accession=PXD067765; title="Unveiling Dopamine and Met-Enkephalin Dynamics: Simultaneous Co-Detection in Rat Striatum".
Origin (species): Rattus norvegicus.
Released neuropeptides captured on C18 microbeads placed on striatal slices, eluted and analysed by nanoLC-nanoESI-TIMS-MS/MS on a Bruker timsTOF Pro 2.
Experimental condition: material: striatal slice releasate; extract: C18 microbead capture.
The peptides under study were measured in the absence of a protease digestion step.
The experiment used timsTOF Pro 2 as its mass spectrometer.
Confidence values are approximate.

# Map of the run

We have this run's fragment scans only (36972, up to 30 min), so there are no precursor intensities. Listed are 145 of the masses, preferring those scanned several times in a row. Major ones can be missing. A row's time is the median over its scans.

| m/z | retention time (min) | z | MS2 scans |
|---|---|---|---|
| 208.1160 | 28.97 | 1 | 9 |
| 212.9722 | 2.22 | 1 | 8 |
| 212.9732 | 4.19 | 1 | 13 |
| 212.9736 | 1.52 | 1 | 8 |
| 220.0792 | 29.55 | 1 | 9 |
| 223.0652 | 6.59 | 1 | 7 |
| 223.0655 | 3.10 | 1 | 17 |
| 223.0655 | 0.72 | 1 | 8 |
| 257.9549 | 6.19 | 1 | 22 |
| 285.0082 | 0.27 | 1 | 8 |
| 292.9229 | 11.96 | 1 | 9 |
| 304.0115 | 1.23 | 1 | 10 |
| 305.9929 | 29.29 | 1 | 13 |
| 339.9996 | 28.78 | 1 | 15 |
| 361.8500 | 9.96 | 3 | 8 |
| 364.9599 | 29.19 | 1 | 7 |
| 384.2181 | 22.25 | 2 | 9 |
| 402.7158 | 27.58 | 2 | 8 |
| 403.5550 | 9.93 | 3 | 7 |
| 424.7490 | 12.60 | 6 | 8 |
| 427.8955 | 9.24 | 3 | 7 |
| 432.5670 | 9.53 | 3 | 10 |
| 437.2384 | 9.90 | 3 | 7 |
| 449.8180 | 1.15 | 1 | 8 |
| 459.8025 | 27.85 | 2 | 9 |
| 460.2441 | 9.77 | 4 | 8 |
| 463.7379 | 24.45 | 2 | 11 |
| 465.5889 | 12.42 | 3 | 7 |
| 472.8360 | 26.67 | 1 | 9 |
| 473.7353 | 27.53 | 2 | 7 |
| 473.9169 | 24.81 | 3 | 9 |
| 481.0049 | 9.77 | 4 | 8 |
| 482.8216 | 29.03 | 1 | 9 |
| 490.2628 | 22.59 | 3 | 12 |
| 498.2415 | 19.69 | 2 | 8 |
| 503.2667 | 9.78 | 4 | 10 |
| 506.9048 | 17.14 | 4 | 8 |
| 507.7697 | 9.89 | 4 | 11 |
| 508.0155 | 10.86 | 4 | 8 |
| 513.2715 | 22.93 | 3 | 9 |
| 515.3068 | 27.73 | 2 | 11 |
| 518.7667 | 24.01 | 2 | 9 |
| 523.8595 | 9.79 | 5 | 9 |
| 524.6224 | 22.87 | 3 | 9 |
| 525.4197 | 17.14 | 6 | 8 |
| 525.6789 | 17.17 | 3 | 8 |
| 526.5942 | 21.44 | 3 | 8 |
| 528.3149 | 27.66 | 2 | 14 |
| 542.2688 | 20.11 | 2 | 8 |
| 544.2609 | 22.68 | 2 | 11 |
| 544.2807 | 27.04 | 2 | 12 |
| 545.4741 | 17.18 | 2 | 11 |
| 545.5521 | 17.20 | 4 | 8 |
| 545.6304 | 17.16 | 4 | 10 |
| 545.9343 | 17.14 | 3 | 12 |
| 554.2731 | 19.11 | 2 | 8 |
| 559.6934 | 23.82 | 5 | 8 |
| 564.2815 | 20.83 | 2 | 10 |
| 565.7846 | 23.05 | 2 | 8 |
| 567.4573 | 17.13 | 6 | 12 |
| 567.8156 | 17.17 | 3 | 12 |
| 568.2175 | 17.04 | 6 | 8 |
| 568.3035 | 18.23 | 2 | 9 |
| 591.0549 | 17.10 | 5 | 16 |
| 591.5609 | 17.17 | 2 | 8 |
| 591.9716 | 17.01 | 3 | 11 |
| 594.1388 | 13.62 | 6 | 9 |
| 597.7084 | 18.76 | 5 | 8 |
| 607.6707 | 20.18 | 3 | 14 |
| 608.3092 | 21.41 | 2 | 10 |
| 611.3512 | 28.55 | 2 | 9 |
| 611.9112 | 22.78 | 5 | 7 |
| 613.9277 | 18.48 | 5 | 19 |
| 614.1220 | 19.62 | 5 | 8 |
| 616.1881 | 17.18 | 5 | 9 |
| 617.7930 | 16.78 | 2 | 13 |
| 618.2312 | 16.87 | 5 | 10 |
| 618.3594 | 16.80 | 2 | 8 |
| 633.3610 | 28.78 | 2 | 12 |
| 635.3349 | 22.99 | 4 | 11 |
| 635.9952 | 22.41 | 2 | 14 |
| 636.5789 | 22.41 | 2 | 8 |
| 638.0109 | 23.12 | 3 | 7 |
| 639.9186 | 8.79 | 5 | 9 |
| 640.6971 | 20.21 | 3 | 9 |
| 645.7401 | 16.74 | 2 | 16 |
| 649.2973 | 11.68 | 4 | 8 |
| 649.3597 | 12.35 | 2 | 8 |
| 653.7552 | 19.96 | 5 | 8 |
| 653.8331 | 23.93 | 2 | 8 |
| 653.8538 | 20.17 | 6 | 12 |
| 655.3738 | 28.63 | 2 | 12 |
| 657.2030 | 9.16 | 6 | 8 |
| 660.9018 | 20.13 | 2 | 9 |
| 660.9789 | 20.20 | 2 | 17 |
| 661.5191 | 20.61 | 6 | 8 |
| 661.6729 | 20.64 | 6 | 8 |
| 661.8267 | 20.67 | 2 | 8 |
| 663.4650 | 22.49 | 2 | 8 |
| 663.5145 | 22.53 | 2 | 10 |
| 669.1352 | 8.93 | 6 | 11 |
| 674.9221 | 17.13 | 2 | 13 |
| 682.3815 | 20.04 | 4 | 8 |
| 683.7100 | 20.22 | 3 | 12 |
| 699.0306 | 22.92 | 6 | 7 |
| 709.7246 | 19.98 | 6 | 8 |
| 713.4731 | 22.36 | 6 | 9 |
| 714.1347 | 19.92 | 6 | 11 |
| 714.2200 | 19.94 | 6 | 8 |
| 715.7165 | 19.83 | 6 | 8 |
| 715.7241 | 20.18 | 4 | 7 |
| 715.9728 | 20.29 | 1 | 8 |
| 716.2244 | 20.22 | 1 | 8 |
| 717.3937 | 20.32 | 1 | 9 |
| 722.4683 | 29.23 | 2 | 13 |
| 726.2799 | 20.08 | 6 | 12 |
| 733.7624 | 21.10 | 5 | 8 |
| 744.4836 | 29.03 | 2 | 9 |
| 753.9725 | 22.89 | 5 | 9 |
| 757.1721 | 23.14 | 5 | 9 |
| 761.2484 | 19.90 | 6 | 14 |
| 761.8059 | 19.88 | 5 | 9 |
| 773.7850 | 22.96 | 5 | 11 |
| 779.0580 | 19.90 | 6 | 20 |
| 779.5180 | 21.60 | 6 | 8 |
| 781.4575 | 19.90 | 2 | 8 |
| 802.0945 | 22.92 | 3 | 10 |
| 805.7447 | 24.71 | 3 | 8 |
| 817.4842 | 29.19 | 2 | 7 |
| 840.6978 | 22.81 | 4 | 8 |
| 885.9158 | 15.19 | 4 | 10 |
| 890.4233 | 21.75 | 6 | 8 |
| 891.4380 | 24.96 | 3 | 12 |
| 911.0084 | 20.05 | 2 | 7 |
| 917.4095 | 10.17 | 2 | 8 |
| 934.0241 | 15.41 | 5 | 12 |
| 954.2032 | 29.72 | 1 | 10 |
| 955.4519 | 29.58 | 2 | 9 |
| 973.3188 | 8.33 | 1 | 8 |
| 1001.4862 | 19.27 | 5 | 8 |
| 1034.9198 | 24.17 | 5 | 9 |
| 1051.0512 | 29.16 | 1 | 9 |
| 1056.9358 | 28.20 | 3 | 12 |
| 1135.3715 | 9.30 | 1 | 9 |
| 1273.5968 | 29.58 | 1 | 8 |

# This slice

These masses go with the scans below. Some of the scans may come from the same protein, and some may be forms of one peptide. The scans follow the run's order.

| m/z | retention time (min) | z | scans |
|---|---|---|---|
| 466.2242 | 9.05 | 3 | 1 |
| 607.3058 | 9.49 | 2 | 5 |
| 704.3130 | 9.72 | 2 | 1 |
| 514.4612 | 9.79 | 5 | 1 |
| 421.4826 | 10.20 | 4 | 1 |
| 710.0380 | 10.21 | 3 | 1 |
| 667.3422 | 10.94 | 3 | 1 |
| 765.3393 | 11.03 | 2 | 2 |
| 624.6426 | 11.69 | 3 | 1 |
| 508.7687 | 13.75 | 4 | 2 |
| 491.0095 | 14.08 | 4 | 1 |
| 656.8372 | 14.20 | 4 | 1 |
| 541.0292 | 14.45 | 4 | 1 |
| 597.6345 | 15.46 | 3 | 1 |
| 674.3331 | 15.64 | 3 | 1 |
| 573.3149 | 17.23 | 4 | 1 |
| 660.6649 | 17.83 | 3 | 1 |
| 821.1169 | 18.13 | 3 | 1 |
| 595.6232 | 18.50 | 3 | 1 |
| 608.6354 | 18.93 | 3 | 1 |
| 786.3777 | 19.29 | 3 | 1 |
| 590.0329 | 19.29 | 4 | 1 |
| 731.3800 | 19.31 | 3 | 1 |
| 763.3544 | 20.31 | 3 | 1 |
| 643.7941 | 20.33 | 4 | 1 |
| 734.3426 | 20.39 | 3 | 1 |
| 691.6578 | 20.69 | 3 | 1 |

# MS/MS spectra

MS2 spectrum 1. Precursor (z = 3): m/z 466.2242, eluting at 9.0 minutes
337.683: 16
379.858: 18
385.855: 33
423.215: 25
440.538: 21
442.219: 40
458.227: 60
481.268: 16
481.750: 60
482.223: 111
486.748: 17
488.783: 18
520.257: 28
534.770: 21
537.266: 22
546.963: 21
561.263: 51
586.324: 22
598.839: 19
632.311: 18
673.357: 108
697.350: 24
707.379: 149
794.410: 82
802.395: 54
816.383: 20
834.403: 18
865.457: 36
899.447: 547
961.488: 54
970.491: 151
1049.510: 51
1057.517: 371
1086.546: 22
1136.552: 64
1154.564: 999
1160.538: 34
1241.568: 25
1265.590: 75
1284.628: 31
Candidate: (ac)-AEPSAPESKHKSS
Conf.: firm, 99%
Could also be: none
From: dolichyl-diphosphooligosaccharide--protein glycotransferase (Stt3b, A0ABK0L9F4)
Fragment matches: y4+ at 458.227, y5+ at 586.324, y6+ at 673.357, y7+ at 802.395, y8+ at 899.447, y9+ at 970.491, y10+ at 1057.517, y11+ at 1154.564, y10-H2O++ at 520.257, y11-H2O+ at 1136.552, y12-H2O+ at 1265.590, int. PESK at 442.219, int. ESKH at 482.223, int. PESKHK at 707.379

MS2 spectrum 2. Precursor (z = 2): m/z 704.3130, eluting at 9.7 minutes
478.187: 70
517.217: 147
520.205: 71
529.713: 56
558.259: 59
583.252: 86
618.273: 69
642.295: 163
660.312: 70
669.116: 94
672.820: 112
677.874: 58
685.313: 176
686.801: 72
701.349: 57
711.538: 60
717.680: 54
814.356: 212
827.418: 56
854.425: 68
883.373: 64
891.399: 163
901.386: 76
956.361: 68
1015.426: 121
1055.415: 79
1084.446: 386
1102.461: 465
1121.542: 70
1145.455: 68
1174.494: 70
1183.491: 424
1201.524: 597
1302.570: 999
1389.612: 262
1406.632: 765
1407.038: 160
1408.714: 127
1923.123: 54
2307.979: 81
Candidate: GDSEKPAESGGSVTS
Conf.: firm, 99%
Could also be: none
From: Glutamate decarboxylase 2 (Gad2, Q05683)
Fragment matches: y10+ at 891.399, b5+ at 517.217, b7+ at 685.313, b8+ at 814.356, b9+ at 901.386, b11+ at 1015.426, b12+ at 1102.461, b13+ at 1201.524, b14+ at 1302.570, b9-H2O+ at 883.373, b12-H2O+ at 1084.446, b13-H2O+ at 1183.491

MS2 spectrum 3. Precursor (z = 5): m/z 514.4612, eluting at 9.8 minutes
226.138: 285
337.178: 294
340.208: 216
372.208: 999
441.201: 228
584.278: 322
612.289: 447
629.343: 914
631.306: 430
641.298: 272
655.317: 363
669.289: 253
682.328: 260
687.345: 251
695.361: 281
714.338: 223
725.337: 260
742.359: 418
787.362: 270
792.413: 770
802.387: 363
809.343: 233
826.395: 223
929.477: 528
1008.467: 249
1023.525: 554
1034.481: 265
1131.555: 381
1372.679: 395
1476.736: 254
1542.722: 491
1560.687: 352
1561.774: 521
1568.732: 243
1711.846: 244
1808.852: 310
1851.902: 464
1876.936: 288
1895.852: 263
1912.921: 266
Candidate: no confident match

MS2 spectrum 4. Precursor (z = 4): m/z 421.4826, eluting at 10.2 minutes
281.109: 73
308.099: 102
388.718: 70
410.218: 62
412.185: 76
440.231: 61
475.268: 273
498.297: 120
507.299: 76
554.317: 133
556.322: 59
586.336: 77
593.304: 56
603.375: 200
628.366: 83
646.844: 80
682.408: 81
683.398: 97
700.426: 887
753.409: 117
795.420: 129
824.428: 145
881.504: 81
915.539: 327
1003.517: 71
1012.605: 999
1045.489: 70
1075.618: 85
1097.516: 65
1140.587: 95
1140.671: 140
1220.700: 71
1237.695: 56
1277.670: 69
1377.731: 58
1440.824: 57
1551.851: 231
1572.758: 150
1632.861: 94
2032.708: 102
Candidate: NQWNKPSKPKTNLK
Conf.: firm, 99%
Could also be: none
From: Major prion protein (Prnp, P13852)
Fragment matches: y4+ at 475.268, y5+ at 603.375, y6+ at 700.426, y8+ at 915.539, y9+ at 1012.605, y10+ at 1140.671, y12+ at 1440.824, y5-NH3+ at 586.336, y6-H2O+ at 682.408, y6-NH3+ at 683.398, y9-NH3++ at 498.297, y11-NH3+ at 1237.695, y13-NH3+ at 1551.851, b11-NH3++ at 646.844, int. PKTNL at 554.317

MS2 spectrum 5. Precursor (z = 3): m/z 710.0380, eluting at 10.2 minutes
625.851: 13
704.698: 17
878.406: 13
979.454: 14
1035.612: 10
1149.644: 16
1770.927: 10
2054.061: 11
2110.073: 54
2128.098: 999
Candidate: KKRPKPGGWNTGGSRYPGQG
Conf.: tentative, 60%
Could also be: none
From: Major prion protein (Prnp, P13852), if the peptide is right
Fragment matches: y9+ at 878.406, y10+ at 979.454, b9+ at 1035.612, b10+ at 1149.644, b11++ at 625.851, b16+ at 1770.927, prec+ at 2128.098

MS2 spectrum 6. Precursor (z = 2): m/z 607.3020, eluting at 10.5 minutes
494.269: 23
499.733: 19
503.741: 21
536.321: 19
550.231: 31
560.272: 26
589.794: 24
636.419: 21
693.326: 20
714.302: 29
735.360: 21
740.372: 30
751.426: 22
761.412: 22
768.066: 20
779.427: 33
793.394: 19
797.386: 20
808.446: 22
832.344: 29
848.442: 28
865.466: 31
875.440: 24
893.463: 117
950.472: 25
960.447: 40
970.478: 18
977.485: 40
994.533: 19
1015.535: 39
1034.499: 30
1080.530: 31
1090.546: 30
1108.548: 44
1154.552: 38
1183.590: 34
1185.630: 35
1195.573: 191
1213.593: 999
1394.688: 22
Candidate: RPKPGGWNTGGS
Conf.: firm, 99%
Could also be: none
From: Major prion protein (Prnp, P13852)
Fragment matches: y9+ at 832.344, y10+ at 960.447, b5+ at 536.321, b7+ at 779.427, b8+ at 893.463, b9+ at 994.533, b11+ at 1108.548, b7-H2O+ at 761.412, b8-H2O+ at 875.440, b9-NH3+ at 977.485, b10-NH3+ at 1034.499, b11-H2O+ at 1090.546, a7+ at 751.426, a8+ at 865.466, prec+ at 1213.593

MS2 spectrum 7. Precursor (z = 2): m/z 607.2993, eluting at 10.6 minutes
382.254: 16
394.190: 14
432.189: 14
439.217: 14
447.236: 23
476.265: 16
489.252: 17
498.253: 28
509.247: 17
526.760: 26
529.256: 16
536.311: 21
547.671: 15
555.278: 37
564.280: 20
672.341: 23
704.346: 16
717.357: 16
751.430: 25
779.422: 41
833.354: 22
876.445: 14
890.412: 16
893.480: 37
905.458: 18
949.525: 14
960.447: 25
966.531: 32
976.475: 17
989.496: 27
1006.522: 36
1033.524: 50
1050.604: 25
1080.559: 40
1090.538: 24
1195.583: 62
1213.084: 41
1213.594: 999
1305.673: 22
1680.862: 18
The same precursor as scan 6 and at about the same time. The peaks in common include that scan's b5+, b7+, b8+ and y10+.
Candidate: RPKPGGWNTGGS
Conf.: firm, 99%
Could also be: none
From: Major prion protein (Prnp, P13852)
Fragment matches: y10+ at 960.447, y11++ at 529.256, b3+ at 382.254, b5+ at 536.311, b7+ at 779.422, b8+ at 893.480, b8++ at 447.236, b8-NH3+ at 876.445, b9-H2O+ at 976.475, b9-NH3++ at 489.252, b10-H2O+ at 1033.524, b11-H2O+ at 1090.538, a7+ at 751.430, prec+ at 1213.594

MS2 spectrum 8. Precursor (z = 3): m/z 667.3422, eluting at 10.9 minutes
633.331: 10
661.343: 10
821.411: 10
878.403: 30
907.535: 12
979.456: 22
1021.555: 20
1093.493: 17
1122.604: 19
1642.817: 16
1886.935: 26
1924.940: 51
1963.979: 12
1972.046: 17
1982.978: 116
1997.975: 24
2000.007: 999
Candidate: KRPKPGGWNTGGSRYPGQG
Conf.: good, 90%
Could also be: none
From: Major prion protein (Prnp, P13852)
Fragment matches: y8+ at 821.411, y9+ at 878.403, y10+ at 979.456, y11+ at 1093.493, b8+ at 907.535, b9+ at 1021.555, b10+ at 1122.604, b15+ at 1642.817, b18+ at 1924.940, prec-H2O+++ at 661.343, prec+ at 2000.007

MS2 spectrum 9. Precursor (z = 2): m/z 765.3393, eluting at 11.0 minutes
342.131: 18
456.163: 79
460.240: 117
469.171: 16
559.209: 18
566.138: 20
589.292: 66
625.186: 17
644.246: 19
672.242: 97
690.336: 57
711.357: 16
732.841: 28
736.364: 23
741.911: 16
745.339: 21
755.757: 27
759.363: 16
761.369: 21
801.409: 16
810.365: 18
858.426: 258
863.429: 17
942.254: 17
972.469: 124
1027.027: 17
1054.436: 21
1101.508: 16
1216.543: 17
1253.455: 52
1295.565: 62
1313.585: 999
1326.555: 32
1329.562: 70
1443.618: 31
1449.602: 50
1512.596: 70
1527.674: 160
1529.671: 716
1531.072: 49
Candidate: SEPDENPATEPRST
Conf.: firm, 99%
Could also be: none
From: Hepatic and glial cell adhesion molecule (Hepacam, A0A8I6B3X3)
Fragment matches: y5+ at 589.292, y6+ at 690.336, y7+ at 761.369, y8+ at 858.426, y9+ at 972.469, y10+ at 1101.508, y11+ at 1216.543, y12+ at 1313.585, b6+ at 672.242, y12-H2O+ at 1295.565, a6+ at 644.246, prec+ at 1529.671, int. EPD at 342.131, int. PDEN at 456.163

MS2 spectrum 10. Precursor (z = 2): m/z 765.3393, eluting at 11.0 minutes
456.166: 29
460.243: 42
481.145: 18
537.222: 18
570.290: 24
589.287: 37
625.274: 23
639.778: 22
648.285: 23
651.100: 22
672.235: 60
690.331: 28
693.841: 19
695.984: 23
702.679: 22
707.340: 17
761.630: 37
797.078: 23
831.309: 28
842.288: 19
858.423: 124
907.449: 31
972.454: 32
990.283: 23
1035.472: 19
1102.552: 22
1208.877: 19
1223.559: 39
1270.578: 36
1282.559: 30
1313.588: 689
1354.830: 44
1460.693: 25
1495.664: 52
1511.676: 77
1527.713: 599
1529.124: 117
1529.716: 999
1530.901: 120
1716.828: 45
Same precursor as scan 9 and at about the same time. Recurring here: scan 9's b6+, y5+, y6+, y8+, y9+ and y12+.
Candidate: SEPDENPATEPRST
Conf.: good, 90%
Could also be: none
From: Hepatic and glial cell adhesion molecule (Hepacam, A0A8I6B3X3)
Fragment matches: y4+ at 460.243, y5+ at 589.287, y6+ at 690.331, y8+ at 858.423, y9+ at 972.454, y12+ at 1313.588, b6+ at 672.235, y12-H2O++ at 648.285, int. PDEN at 456.166

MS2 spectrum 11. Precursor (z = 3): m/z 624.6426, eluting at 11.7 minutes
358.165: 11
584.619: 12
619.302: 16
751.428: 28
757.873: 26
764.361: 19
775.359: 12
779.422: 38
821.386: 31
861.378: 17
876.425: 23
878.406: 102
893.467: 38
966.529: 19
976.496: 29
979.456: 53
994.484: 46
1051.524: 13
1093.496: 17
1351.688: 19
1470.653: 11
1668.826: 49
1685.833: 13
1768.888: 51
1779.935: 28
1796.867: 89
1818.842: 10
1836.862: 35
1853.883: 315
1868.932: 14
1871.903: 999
Relative to scan 8, the neutral mass is about 128.10 Da lighter. The peaks in common include scan 8's y9+, y10+ and y11+. Shifted by that mass: scan 8's b8+ to 779.422 (b7+ here), b9+ to 893.467 (b8+ here), b18+ to 1796.867 (b17+ here).
Candidate: RPKPGGWNTGGSRYPGQG
Conf.: firm, 99%
Could also be: none
From: Major prion protein (Prnp, P13852)
Fragment matches: y4+ at 358.165, y7+ at 764.361, y8+ at 821.386, y9+ at 878.406, y10+ at 979.456, y11+ at 1093.496, b7+ at 779.422, b8+ at 893.467, b10+ at 1051.524, b13+ at 1351.688, b14++ at 757.873, b16+ at 1668.826, b17+ at 1796.867, y9-NH3+ at 861.378, b8-NH3+ at 876.425, b9-H2O+ at 976.496, a7+ at 751.428, a17+ at 1768.888, prec+ at 1871.903

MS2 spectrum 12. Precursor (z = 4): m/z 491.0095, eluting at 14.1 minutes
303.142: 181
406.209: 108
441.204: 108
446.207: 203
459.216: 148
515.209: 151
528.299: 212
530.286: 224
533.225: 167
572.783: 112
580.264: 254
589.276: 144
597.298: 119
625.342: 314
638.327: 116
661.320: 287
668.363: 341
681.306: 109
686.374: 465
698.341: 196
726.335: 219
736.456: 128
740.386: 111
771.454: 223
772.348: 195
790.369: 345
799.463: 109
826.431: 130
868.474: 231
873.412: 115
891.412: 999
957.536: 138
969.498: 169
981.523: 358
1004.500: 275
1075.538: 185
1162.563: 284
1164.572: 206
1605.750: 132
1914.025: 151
Candidate: KVKGDGTISAITEKETHF
Conf.: firm, 99%
Could also be: none
From: Sodium- and chloride-dependent GABA transporter 3 (Slc6a11, P31647)
Fragment matches: y2+ at 303.142, y4+ at 533.225, y5+ at 661.320, y6+ at 790.369, y7+ at 891.412, y7++ at 446.207, y8+ at 1004.500, y9+ at 1075.538, y10+ at 1162.563, y11++ at 638.327, y15+ at 1605.750, b5+ at 528.299, b7+ at 686.374, b8+ at 799.463, b10+ at 957.536, y4-H2O+ at 515.209, y6-H2O+ at 772.348, y7-H2O+ at 873.412, y10-H2O++ at 572.783, b7-H2O+ at 668.363, b9-H2O+ at 868.474, a8+ at 771.454

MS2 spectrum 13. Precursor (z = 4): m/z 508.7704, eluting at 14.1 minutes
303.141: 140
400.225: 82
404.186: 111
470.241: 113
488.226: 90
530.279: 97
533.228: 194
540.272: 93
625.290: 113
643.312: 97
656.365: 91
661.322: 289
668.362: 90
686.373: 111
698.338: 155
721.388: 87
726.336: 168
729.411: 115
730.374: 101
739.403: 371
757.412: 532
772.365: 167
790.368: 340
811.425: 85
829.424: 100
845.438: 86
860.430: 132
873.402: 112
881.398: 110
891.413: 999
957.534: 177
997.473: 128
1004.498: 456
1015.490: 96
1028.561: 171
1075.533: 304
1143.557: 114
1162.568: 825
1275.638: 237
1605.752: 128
Relative to scan 12, the neutral mass is about 71.04 Da heavier. Recurring here: that scan's y4+, y5+, y6+, y7+, y8+, y9+, y10+ and y15+. Moved by the same mass: scan 12's b7+ to 757.412 (b8+ here), b10+ to 1028.561 (b11+ here).
Candidate: AKVKGDGTISAITEKETHF
Conf.: firm, 99%
Could also be: none
From: Sodium- and chloride-dependent GABA transporter 3 (Slc6a11, P31647)
Fragment matches: y2+ at 303.141, y3+ at 404.186, y4+ at 533.228, y5+ at 661.322, y6+ at 790.368, y7+ at 891.413, y8+ at 1004.498, y9+ at 1075.533, y10+ at 1162.568, y11+ at 1275.638, y15+ at 1605.752, b7+ at 656.365, b8+ at 757.412, b10+ at 957.534, b11+ at 1028.561, b14++ at 686.373, y5-H2O+ at 643.312, y6-H2O+ at 772.365, y7-H2O+ at 873.402, b8-H2O+ at 739.403, a8+ at 729.411, int. TEKE at 488.226

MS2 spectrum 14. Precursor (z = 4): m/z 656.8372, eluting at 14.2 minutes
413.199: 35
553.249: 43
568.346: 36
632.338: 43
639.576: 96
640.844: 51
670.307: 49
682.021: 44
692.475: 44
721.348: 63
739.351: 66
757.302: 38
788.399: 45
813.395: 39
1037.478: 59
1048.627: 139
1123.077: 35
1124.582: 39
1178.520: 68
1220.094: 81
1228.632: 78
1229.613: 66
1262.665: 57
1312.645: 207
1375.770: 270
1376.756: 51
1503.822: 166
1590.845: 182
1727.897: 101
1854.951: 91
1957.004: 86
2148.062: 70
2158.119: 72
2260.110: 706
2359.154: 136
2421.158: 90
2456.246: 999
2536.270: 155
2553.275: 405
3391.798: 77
Candidate: APPVTDSTQHSQPTEPLAPERPRI
Conf.: good, 90%
Could also be: none
From: CD99 antigen-like protein 2 (Cd99l2, Q8R1R5)
Fragment matches: y9+ at 1048.627, y12+ at 1375.770, y13+ at 1503.822, y14+ at 1590.845, y15+ at 1727.897, y17+ at 1957.004, y18+++ at 682.021, y20+ at 2260.110, y21+ at 2359.154, y22+ at 2456.246, y22++ at 1228.632, y23+ at 2553.275, y22-NH3++ at 1220.094, y23-NH3+ at 2536.270, int. PVTD at 413.199, y12+ 13C at 1376.756

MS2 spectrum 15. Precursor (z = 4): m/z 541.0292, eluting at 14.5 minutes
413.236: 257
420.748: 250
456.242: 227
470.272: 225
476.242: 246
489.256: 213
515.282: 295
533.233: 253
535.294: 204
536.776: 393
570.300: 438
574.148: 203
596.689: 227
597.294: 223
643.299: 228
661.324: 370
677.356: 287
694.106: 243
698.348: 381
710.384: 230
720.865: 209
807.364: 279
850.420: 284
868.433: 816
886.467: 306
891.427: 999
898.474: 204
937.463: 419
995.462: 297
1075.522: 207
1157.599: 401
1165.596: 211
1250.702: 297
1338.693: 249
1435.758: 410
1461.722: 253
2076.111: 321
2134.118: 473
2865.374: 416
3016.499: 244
Against scan 13, the neutral mass is about 129.04 Da heavier. The peaks in common include that scan's y4+, y5+, y7+ and y9+. Moved by the same mass: scan 13's b8+ to 886.467 (b9+ here), b11+ to 1157.599 (b12+ here).
Candidate: EAKVKGDGTISAITEKETHF
Conf.: good, 90%
Could also be: none
From: Sodium- and chloride-dependent GABA transporter 3 (Slc6a11, P31647)
Fragment matches: y4+ at 533.233, y5+ at 661.324, y7+ at 891.427, y9+ at 1075.522, b9+ at 886.467, b12+ at 1157.599, y5-H2O+ at 643.299, b7-H2O+ at 710.384, b9-H2O+ at 868.433, b11-NH3++ at 535.294, b12-H2O++ at 570.300, b14-H2O++ at 677.356, prec-NH3++++ at 536.776

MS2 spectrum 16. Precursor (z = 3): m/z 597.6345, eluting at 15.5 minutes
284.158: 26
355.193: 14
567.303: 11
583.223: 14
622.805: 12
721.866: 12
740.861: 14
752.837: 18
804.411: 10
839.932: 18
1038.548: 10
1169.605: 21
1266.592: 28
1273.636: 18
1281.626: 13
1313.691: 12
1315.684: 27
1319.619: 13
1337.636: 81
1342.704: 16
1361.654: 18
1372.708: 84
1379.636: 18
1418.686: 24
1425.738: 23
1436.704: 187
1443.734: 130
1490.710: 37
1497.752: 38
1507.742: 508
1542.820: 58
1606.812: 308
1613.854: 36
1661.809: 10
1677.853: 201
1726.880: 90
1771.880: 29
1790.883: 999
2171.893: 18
Candidate: (ac)-AAVAVAVREESRSEM(ox)K
Conf.: firm, 99%
Could also be: none
From: Translation initiation factor eIF2B subunit delta (Eif2b4, Q63186)
Fragment matches: y10+ at 1266.592, y11+ at 1337.636, y12+ at 1436.704, y13+ at 1507.742, y14+ at 1606.812, y15+ at 1677.853, b3+ at 284.158, b4+ at 355.193, b10+ at 1038.548, b14+ at 1497.752, y11-CH4SO+ at 1273.636, y11-H2O+ at 1319.619, y12-CH4SO+ at 1372.708, y12-H2O+ at 1418.686, y13-CH4SO+ at 1443.734, y13-NH3+ at 1490.710, y14-CH4SO+ at 1542.820, y15-CH4SO+ at 1613.854, b14-NH3++ at 740.861, prec+ at 1790.883

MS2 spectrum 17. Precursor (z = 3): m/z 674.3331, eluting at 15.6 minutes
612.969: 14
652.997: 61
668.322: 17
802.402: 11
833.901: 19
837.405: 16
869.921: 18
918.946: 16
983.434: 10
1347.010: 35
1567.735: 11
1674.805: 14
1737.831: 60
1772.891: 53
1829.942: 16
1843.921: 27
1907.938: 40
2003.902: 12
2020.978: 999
Compared with scan 16, the neutral mass is about 230.10 Da heavier. Shifted by that mass: that scan's y11+ to 1567.735 (y13+ here), y13+ to 1737.831 (y15+ here), y15+ to 1907.938 (y17+ here).
Candidate: (ac)-AAVAVAVREESRSEM(ox)KTE
Conf.: good, 90%
Could also be: none
From: Translation initiation factor eIF2B subunit delta (Eif2b4, Q63186)
Fragment matches: y8+ at 983.434, y13+ at 1567.735, y14++ at 833.901, y15+ at 1737.831, y16++ at 918.946, y16+++ at 612.969, y17+ at 1907.938, b16+ at 1772.891, y17-CH4SO+ at 1843.921, prec-CH4SO+++ at 652.997, prec-H2O+++ at 668.322, prec+ at 2020.978

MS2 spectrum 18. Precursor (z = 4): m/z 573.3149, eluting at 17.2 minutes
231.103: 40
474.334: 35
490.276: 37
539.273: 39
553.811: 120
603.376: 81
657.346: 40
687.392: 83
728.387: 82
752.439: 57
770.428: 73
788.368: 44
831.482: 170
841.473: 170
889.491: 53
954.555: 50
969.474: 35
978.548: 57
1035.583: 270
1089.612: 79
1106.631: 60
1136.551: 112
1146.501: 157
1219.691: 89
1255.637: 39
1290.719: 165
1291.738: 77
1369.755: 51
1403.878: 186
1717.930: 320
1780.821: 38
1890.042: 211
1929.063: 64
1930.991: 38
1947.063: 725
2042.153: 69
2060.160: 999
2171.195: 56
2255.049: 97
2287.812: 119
Candidate: TELGSGDKVLALAGFEVEKAKK
Conf.: firm, 99%
Could also be: none
From: Protein LZIC (Lzic, Q5PQN7)
Fragment matches: y4+ at 474.334, y5+ at 603.376, y7+ at 831.482, y8+ at 978.548, y9+ at 1035.583, y10+ at 1106.631, y10++ at 553.811, y11+ at 1219.691, y12+ at 1290.719, y18+ at 1890.042, y19+ at 1947.063, y20+ at 2060.160, y20+++ at 687.392, b8+ at 788.368, y19-H2O+ at 1929.063, y20-H2O+ at 2042.153, y21-H2O+ at 2171.195, y12+ 13C at 1291.738

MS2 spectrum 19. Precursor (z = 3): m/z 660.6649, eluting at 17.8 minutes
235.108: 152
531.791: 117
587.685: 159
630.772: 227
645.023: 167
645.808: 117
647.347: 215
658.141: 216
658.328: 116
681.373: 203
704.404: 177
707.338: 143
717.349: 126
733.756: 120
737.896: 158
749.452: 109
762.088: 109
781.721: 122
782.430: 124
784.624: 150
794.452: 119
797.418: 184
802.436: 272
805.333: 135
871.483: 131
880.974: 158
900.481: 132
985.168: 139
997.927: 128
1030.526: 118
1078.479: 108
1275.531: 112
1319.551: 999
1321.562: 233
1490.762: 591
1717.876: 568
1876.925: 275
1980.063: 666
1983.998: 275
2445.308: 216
Candidate: DFNLEDALKETSSVKQR
Conf.: good, 90%
Could also be: none
From: a variant or close relative of CD99 antigen-like protein 2 (Cd99l2, Q8R1R5)
Fragment matches: y6+ at 704.404, y9++ at 531.791, y12++ at 681.373, y13+ at 1490.762, y14++ at 802.436, y15+ at 1717.876, b7+ at 805.333, a2+ at 235.108

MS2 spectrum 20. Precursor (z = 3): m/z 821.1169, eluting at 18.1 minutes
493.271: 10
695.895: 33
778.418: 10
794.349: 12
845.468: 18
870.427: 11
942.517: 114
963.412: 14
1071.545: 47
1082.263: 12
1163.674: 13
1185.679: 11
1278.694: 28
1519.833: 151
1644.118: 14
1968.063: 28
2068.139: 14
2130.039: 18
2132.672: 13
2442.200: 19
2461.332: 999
Candidate: AGKHVPRAVFVDLEPTVIDEIR
Conf.: tentative, 60%
Could also be: none
From: Tubulin alpha-4A chain (Tuba4a, Q5XIF6), if the peptide is right
Fragment matches: y7+ at 845.468, y8+ at 942.517, y9+ at 1071.545, y18+ at 2068.139, b5+ at 493.271, b13++ at 695.895, b14+ at 1519.833, prec+ at 2461.332

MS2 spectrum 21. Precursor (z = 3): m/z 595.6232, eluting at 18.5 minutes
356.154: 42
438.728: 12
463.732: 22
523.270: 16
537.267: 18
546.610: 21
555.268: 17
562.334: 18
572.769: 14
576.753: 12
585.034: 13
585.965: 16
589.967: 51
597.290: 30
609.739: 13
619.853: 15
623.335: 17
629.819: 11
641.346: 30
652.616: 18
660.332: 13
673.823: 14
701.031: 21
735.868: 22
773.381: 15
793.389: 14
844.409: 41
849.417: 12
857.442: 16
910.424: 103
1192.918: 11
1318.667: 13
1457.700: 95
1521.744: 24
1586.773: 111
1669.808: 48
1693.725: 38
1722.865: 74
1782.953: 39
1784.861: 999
Candidate: PTELSLPHPDTQIHAE
Conf.: good, 90%
Could also be: none
From: Rho GTPase activating protein 32 (Arhgap32, A0ABK0LN08)
Fragment matches: y3+ at 356.154, y5+ at 597.290, y8+ at 910.424, y10++ at 572.769, y14+ at 1586.773, y15++ at 844.409, b6+ at 641.346, y15-H2O+ at 1669.808, b6-H2O+ at 623.335, b8-H2O+ at 857.442, prec+ at 1784.861, int. PDTQI at 555.268

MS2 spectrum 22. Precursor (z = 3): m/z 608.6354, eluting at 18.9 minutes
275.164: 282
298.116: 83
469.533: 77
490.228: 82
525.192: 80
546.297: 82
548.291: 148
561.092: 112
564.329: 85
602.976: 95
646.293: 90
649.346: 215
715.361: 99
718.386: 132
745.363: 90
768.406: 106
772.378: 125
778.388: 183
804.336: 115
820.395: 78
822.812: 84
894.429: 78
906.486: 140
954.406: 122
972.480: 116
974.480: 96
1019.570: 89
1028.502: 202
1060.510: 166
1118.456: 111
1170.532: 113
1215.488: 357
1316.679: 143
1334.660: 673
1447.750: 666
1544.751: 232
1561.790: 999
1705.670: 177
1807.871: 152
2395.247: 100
Candidate: DFNLEDALKETSSVKQ
Conf.: firm, 99%
Could also be: none
From: CD99 antigen-like protein 2 (Cd99l2, Q8R1R5)
Fragment matches: y2+ at 275.164, y5+ at 548.291, y6+ at 649.346, y7+ at 778.388, y8+ at 906.486, y9+ at 1019.570, y12+ at 1334.660, y13+ at 1447.750, y14+ at 1561.790, b4+ at 490.228, y12-H2O+ at 1316.679, y13-H2O++ at 715.361, y14-NH3+ at 1544.751, y14-H2O++ at 772.378, b9-H2O+ at 1028.502, prec-NH3+++ at 602.976

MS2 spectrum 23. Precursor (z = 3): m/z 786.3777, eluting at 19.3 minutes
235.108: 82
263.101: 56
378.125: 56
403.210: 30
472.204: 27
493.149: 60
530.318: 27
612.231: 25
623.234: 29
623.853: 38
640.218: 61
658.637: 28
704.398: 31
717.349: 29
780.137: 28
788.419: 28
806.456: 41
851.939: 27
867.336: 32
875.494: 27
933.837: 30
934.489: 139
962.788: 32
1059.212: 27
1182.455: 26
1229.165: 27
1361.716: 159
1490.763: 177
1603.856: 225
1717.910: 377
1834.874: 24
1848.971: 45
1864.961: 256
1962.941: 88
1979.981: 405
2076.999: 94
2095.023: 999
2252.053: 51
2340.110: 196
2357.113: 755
Compared with scan 19, the neutral mass is about 377.14 Da heavier. Recurring here: that scan's y6+, y13+ and y15+. Moved by the same mass: scan 19's b7+ to 1182.455 (b10+ here).
Candidate: DFDDFNLEDALKETSSVKQR
Conf.: firm, 99%
Could also be: none
From: a variant or close relative of CD99 antigen-like protein 2 (Cd99l2, Q8R1R5)
Fragment matches: y6+ at 704.398, y8+ at 934.489, y11++ at 623.853, y12+ at 1361.716, y13+ at 1490.763, y14+ at 1603.856, y15+ at 1717.910, y16+ at 1864.961, y17+ at 1979.981, y18+ at 2095.023, b2+ at 263.101, b3+ at 378.125, b4+ at 493.149, b5+ at 640.218, b7+ at 867.336, b10+ at 1182.455, y7-NH3+ at 788.419, y17-NH3+ at 1962.941, y18-H2O+ at 2076.999, a2+ at 235.108, a5+ at 612.231, prec+ at 2357.113, int. NLED at 472.204

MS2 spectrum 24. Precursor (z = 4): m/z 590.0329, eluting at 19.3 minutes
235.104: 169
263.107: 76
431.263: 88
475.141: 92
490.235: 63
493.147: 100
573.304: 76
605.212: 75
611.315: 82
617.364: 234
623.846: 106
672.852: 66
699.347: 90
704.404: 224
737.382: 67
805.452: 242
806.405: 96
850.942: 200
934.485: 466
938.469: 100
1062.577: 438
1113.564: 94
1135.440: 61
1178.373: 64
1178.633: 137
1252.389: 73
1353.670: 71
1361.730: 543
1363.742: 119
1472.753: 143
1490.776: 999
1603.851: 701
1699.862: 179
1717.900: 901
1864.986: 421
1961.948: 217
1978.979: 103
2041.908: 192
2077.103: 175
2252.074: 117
The same neutral mass as scan 23, in a different charge state and at about the same time. Recurring here: scan 23's y6+, y8+, y11++, y12+, y13+, y14+, y15+ and y16+.
Candidate: DFDDFNLEDALKETSSVKQR
Conf.: firm, 99%
Could also be: none
From: a variant or close relative of CD99 antigen-like protein 2 (Cd99l2, Q8R1R5)
Fragment matches: y3+ at 431.263, y5+ at 617.364, y6+ at 704.404, y7+ at 805.452, y8+ at 934.485, y9+ at 1062.577, y11++ at 623.846, y12+ at 1361.730, y13+ at 1490.776, y14+ at 1603.851, y15+ at 1717.900, y15+++ at 573.304, y16+ at 1864.986, b2+ at 263.107, b4+ at 493.147, y12-NH3++ at 672.852, y13-H2O+ at 1472.753, y13-NH3++ at 737.382, y15-H2O+ at 1699.862, y15-NH3++ at 850.942, y17-H2O+ at 1961.948, b4-H2O+ at 475.141, a2+ at 235.104

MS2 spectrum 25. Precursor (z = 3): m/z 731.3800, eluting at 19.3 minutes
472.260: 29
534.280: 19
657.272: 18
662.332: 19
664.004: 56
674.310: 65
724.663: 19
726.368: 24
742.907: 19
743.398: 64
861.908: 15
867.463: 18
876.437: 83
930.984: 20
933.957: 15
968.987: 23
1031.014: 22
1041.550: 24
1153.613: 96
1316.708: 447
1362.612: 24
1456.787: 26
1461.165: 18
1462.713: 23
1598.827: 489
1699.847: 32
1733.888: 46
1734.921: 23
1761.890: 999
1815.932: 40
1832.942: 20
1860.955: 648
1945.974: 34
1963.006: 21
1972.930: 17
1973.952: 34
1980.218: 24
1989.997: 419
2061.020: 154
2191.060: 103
Candidate: RGRLDSGQLGLYPANYVEAI
Conf.: good, 90%
Could also be: none
From: Protein kinase C and casein kinase substrate in neurons protein 1 (Pacsin1, Q9Z0W5)
Fragment matches: y8+ at 876.437, b11+ at 1153.613, b12+ at 1316.708, b14++ at 742.907, b15+ at 1598.827, b16+ at 1761.890, b17+ at 1860.955, b17++ at 930.984, b18+ at 1989.997, b19+ at 2061.020, b19++ at 1031.014, a16+ at 1733.888, a17+ at 1832.942, int. PANYVE at 674.310

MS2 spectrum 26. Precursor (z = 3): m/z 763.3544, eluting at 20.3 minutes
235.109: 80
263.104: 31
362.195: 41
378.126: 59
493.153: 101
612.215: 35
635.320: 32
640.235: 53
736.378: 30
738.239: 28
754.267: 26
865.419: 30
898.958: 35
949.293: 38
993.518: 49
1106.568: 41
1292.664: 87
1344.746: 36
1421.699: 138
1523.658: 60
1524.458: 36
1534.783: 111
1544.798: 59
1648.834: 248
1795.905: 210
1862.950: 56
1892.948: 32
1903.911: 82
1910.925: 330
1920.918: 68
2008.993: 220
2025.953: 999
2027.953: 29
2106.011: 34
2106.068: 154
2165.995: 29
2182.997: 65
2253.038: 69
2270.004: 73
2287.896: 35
Candidate: DFDDFNLEDALKETSSVKQS
Conf.: firm, 99%
Could also be: none
From: CD99 antigen-like protein 2 (Cd99l2, Q8R1R5)
Fragment matches: y3+ at 362.195, y6+ at 635.320, y7+ at 736.378, y8+ at 865.419, y9+ at 993.518, y12+ at 1292.664, y13+ at 1421.699, y14+ at 1534.783, y15+ at 1648.834, y16+ at 1795.905, y17+ at 1910.925, y18+ at 2025.953, b2+ at 263.104, b3+ at 378.126, b4+ at 493.153, b6+ at 754.267, b19+ at 2182.997, b19-NH3+ at 2165.995, a2+ at 235.109

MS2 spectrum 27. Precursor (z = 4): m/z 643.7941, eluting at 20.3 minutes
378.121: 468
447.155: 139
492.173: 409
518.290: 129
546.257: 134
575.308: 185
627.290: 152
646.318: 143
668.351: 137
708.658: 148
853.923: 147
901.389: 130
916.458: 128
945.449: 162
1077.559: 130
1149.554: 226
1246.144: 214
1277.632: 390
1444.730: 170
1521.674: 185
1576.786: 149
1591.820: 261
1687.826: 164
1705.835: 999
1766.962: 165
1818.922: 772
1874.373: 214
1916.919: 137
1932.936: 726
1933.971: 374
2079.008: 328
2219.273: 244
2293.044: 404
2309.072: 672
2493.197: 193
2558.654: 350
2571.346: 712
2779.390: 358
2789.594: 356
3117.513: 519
Compared with scan 26, the neutral mass is about 284.11 Da heavier. Shared peaks include scan 26's b3+. Moved by the same mass: scan 26's y9+ to 1277.632 (y11+ here), y12+ to 1576.786 (y14+ here), y13+ to 1705.835 (y15+ here), y14+ to 1818.922 (y16+ here), y15+ to 1932.936 (y17+ here).
Candidate: DFDDFNLEDALKETSSVKQSHF
Conf.: good, 90%
Could also be: none
From: CD99 antigen-like protein 2 (Cd99l2, Q8R1R5)
Fragment matches: y5+ at 646.318, y10+ at 1149.554, y11+ at 1277.632, y14+ at 1576.786, y15+ at 1705.835, y16+ at 1818.922, y17+ at 1932.936, b3+ at 378.121, y13-NH3+ at 1444.730, y15-H2O+ at 1687.826, y20-NH3+ at 2293.044, int. DDFN at 492.173, y17+ 13C at 1933.971

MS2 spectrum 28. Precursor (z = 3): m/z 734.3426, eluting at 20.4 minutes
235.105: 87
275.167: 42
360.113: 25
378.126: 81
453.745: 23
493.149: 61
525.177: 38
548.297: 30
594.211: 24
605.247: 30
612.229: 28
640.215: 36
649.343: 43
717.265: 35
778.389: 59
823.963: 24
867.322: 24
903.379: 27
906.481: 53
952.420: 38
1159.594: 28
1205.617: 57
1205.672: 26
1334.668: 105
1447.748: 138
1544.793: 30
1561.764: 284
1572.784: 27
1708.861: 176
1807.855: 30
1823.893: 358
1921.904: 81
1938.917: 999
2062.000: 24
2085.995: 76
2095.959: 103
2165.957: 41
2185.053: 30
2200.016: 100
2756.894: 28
Against scan 26, the neutral mass is about 87.04 Da lighter. The peaks in common include scan 26's b3+ and b4+. Moved by the same mass: scan 26's y3+ to 275.167 (y2+ here), y6+ to 548.297 (y5+ here), y7+ to 649.343 (y6+ here), y8+ to 778.389 (y7+ here), y9+ to 906.481 (y8+ here).
Candidate: DFDDFNLEDALKETSSVKQ
Conf.: firm, 99%
Could also be: none
From: CD99 antigen-like protein 2 (Cd99l2, Q8R1R5)
Fragment matches: y2+ at 275.167, y5+ at 548.297, y6+ at 649.343, y7+ at 778.389, y8+ at 906.481, y8++ at 453.745, y11+ at 1205.617, y12+ at 1334.668, y13+ at 1447.748, y14+ at 1561.764, y15+ at 1708.861, y16+ at 1823.893, y17+ at 1938.917, y18+ at 2085.995, b3+ at 378.126, b4+ at 493.149, b5+ at 640.215, y14-NH3+ at 1544.793, y17-NH3+ at 1921.904, b3-H2O+ at 360.113, a2+ at 235.105, a5+ at 612.229

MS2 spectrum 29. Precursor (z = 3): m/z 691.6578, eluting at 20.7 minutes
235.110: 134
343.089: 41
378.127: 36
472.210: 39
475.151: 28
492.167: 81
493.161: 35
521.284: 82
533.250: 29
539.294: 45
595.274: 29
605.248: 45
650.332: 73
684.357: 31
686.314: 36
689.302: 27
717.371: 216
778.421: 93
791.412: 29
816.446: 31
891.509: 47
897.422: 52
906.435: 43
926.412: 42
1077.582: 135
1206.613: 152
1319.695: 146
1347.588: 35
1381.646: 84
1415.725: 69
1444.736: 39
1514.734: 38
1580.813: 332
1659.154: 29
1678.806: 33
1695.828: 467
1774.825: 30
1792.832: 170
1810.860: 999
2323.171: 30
Compared with scan 28, the neutral mass is about 128.05 Da lighter. Recurring here: that scan's b3+ and b4+. Moved by the same mass: that scan's y6+ to 521.284 (y5+ here), y7+ to 650.332 (y6+ here), y8+ to 778.421 (y7+ here), y11+ to 1077.582 (y10+ here), y12+ to 1206.613 (y11+ here).
Candidate: DFDDFNLEDALKETSSVK
Conf.: firm, 99%
Could also be: none
From: CD99 antigen-like protein 2 (Cd99l2, Q8R1R5)
Fragment matches: y5+ at 521.284, y6+ at 650.332, y7+ at 778.421, y8+ at 891.509, y10+ at 1077.582, y10++ at 539.294, y11+ at 1206.613, y12+ at 1319.695, y13++ at 717.371, y14+ at 1580.813, y15+ at 1695.828, y16+ at 1810.860, b3+ at 378.127, b4+ at 493.161, y13-H2O+ at 1415.725, y15-NH3+ at 1678.806, y16-H2O+ at 1792.832, y16-NH3++ at 897.422, b4-H2O+ at 475.151, a2+ at 235.110, int. DDFN at 492.167

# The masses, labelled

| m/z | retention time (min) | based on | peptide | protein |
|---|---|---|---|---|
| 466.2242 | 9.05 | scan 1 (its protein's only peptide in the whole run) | (ac)-AEPSAPESKHKSS | Stt3b (rests on one peptide) |
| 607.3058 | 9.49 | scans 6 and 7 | RPKPGGWNTGGS | Prnp |
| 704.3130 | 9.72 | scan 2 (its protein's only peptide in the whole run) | GDSEKPAESGGSVTS | Gad2 (rests on one peptide) |
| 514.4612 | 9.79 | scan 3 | unassigned | - |
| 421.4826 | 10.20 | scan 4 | NQWNKPSKPKTNLK | Prnp |
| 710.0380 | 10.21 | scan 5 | KKRPKPGGWNTGGSRYPGQG (uncertain) | Prnp, if the peptide is right |
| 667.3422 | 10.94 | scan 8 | KRPKPGGWNTGGSRYPGQG | Prnp |
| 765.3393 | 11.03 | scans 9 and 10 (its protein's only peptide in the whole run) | SEPDENPATEPRST | Hepacam (rests on one peptide) |
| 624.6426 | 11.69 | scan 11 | RPKPGGWNTGGSRYPGQG | Prnp |
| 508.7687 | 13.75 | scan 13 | AKVKGDGTISAITEKETHF | Slc6a11 |
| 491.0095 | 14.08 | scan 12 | KVKGDGTISAITEKETHF | Slc6a11 |
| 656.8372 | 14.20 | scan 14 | APPVTDSTQHSQPTEPLAPERPRI | Cd99l2 |
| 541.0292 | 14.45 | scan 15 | EAKVKGDGTISAITEKETHF | Slc6a11 |
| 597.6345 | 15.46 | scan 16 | (ac)-AAVAVAVREESRSEM(ox)K | Eif2b4 |
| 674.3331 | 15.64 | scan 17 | (ac)-AAVAVAVREESRSEM(ox)KTE | Eif2b4 |
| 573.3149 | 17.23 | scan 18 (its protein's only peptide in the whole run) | TELGSGDKVLALAGFEVEKAKK | Lzic (rests on one peptide) |
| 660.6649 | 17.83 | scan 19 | DFNLEDALKETSSVKQR | a variant or close relative of Cd99l2 |
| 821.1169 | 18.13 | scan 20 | AGKHVPRAVFVDLEPTVIDEIR (uncertain) | Tuba4a, if the peptide is right |
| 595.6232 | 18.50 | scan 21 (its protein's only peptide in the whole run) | PTELSLPHPDTQIHAE | Arhgap32 (rests on one peptide) |
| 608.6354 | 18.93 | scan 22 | DFNLEDALKETSSVKQ | Cd99l2 |
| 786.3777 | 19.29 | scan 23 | DFDDFNLEDALKETSSVKQR | a variant or close relative of Cd99l2 |
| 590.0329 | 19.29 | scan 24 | DFDDFNLEDALKETSSVKQR | a variant or close relative of Cd99l2 |
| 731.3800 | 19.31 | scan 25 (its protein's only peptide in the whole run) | RGRLDSGQLGLYPANYVEAI | Pacsin1 (rests on one peptide) |
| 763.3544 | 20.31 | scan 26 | DFDDFNLEDALKETSSVKQS | Cd99l2 |
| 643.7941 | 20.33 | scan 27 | DFDDFNLEDALKETSSVKQSHF | Cd99l2 |
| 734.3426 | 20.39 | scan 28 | DFDDFNLEDALKETSSVKQ | Cd99l2 |
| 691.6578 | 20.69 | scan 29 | DFDDFNLEDALKETSSVK | Cd99l2 |

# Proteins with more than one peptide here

- Scans 4, 6, 7, 8 and 11: 4 peptides of Major prion protein (Prnp, P13852). These scans cover residues 24-42 and 97-110 of its 254 residues. Scan 5 may belong here too.
- Scans 12, 13 and 15: 3 peptides of Sodium- and chloride-dependent GABA transporter 3 (Slc6a11, P31647). These scans cover residues 608-627 of its 627 residues.
- Scans 14, 19, 22, 23, 24, 26, 27, 28 and 29: 8 peptides of CD99 antigen-like protein 2 (Cd99l2, Q8R1R5) or of its close relatives.
- Scans 16 and 17: 2 peptides of Translation initiation factor eIF2B subunit delta (Eif2b4, Q63186). These scans cover residues 2-19 of its 524 residues.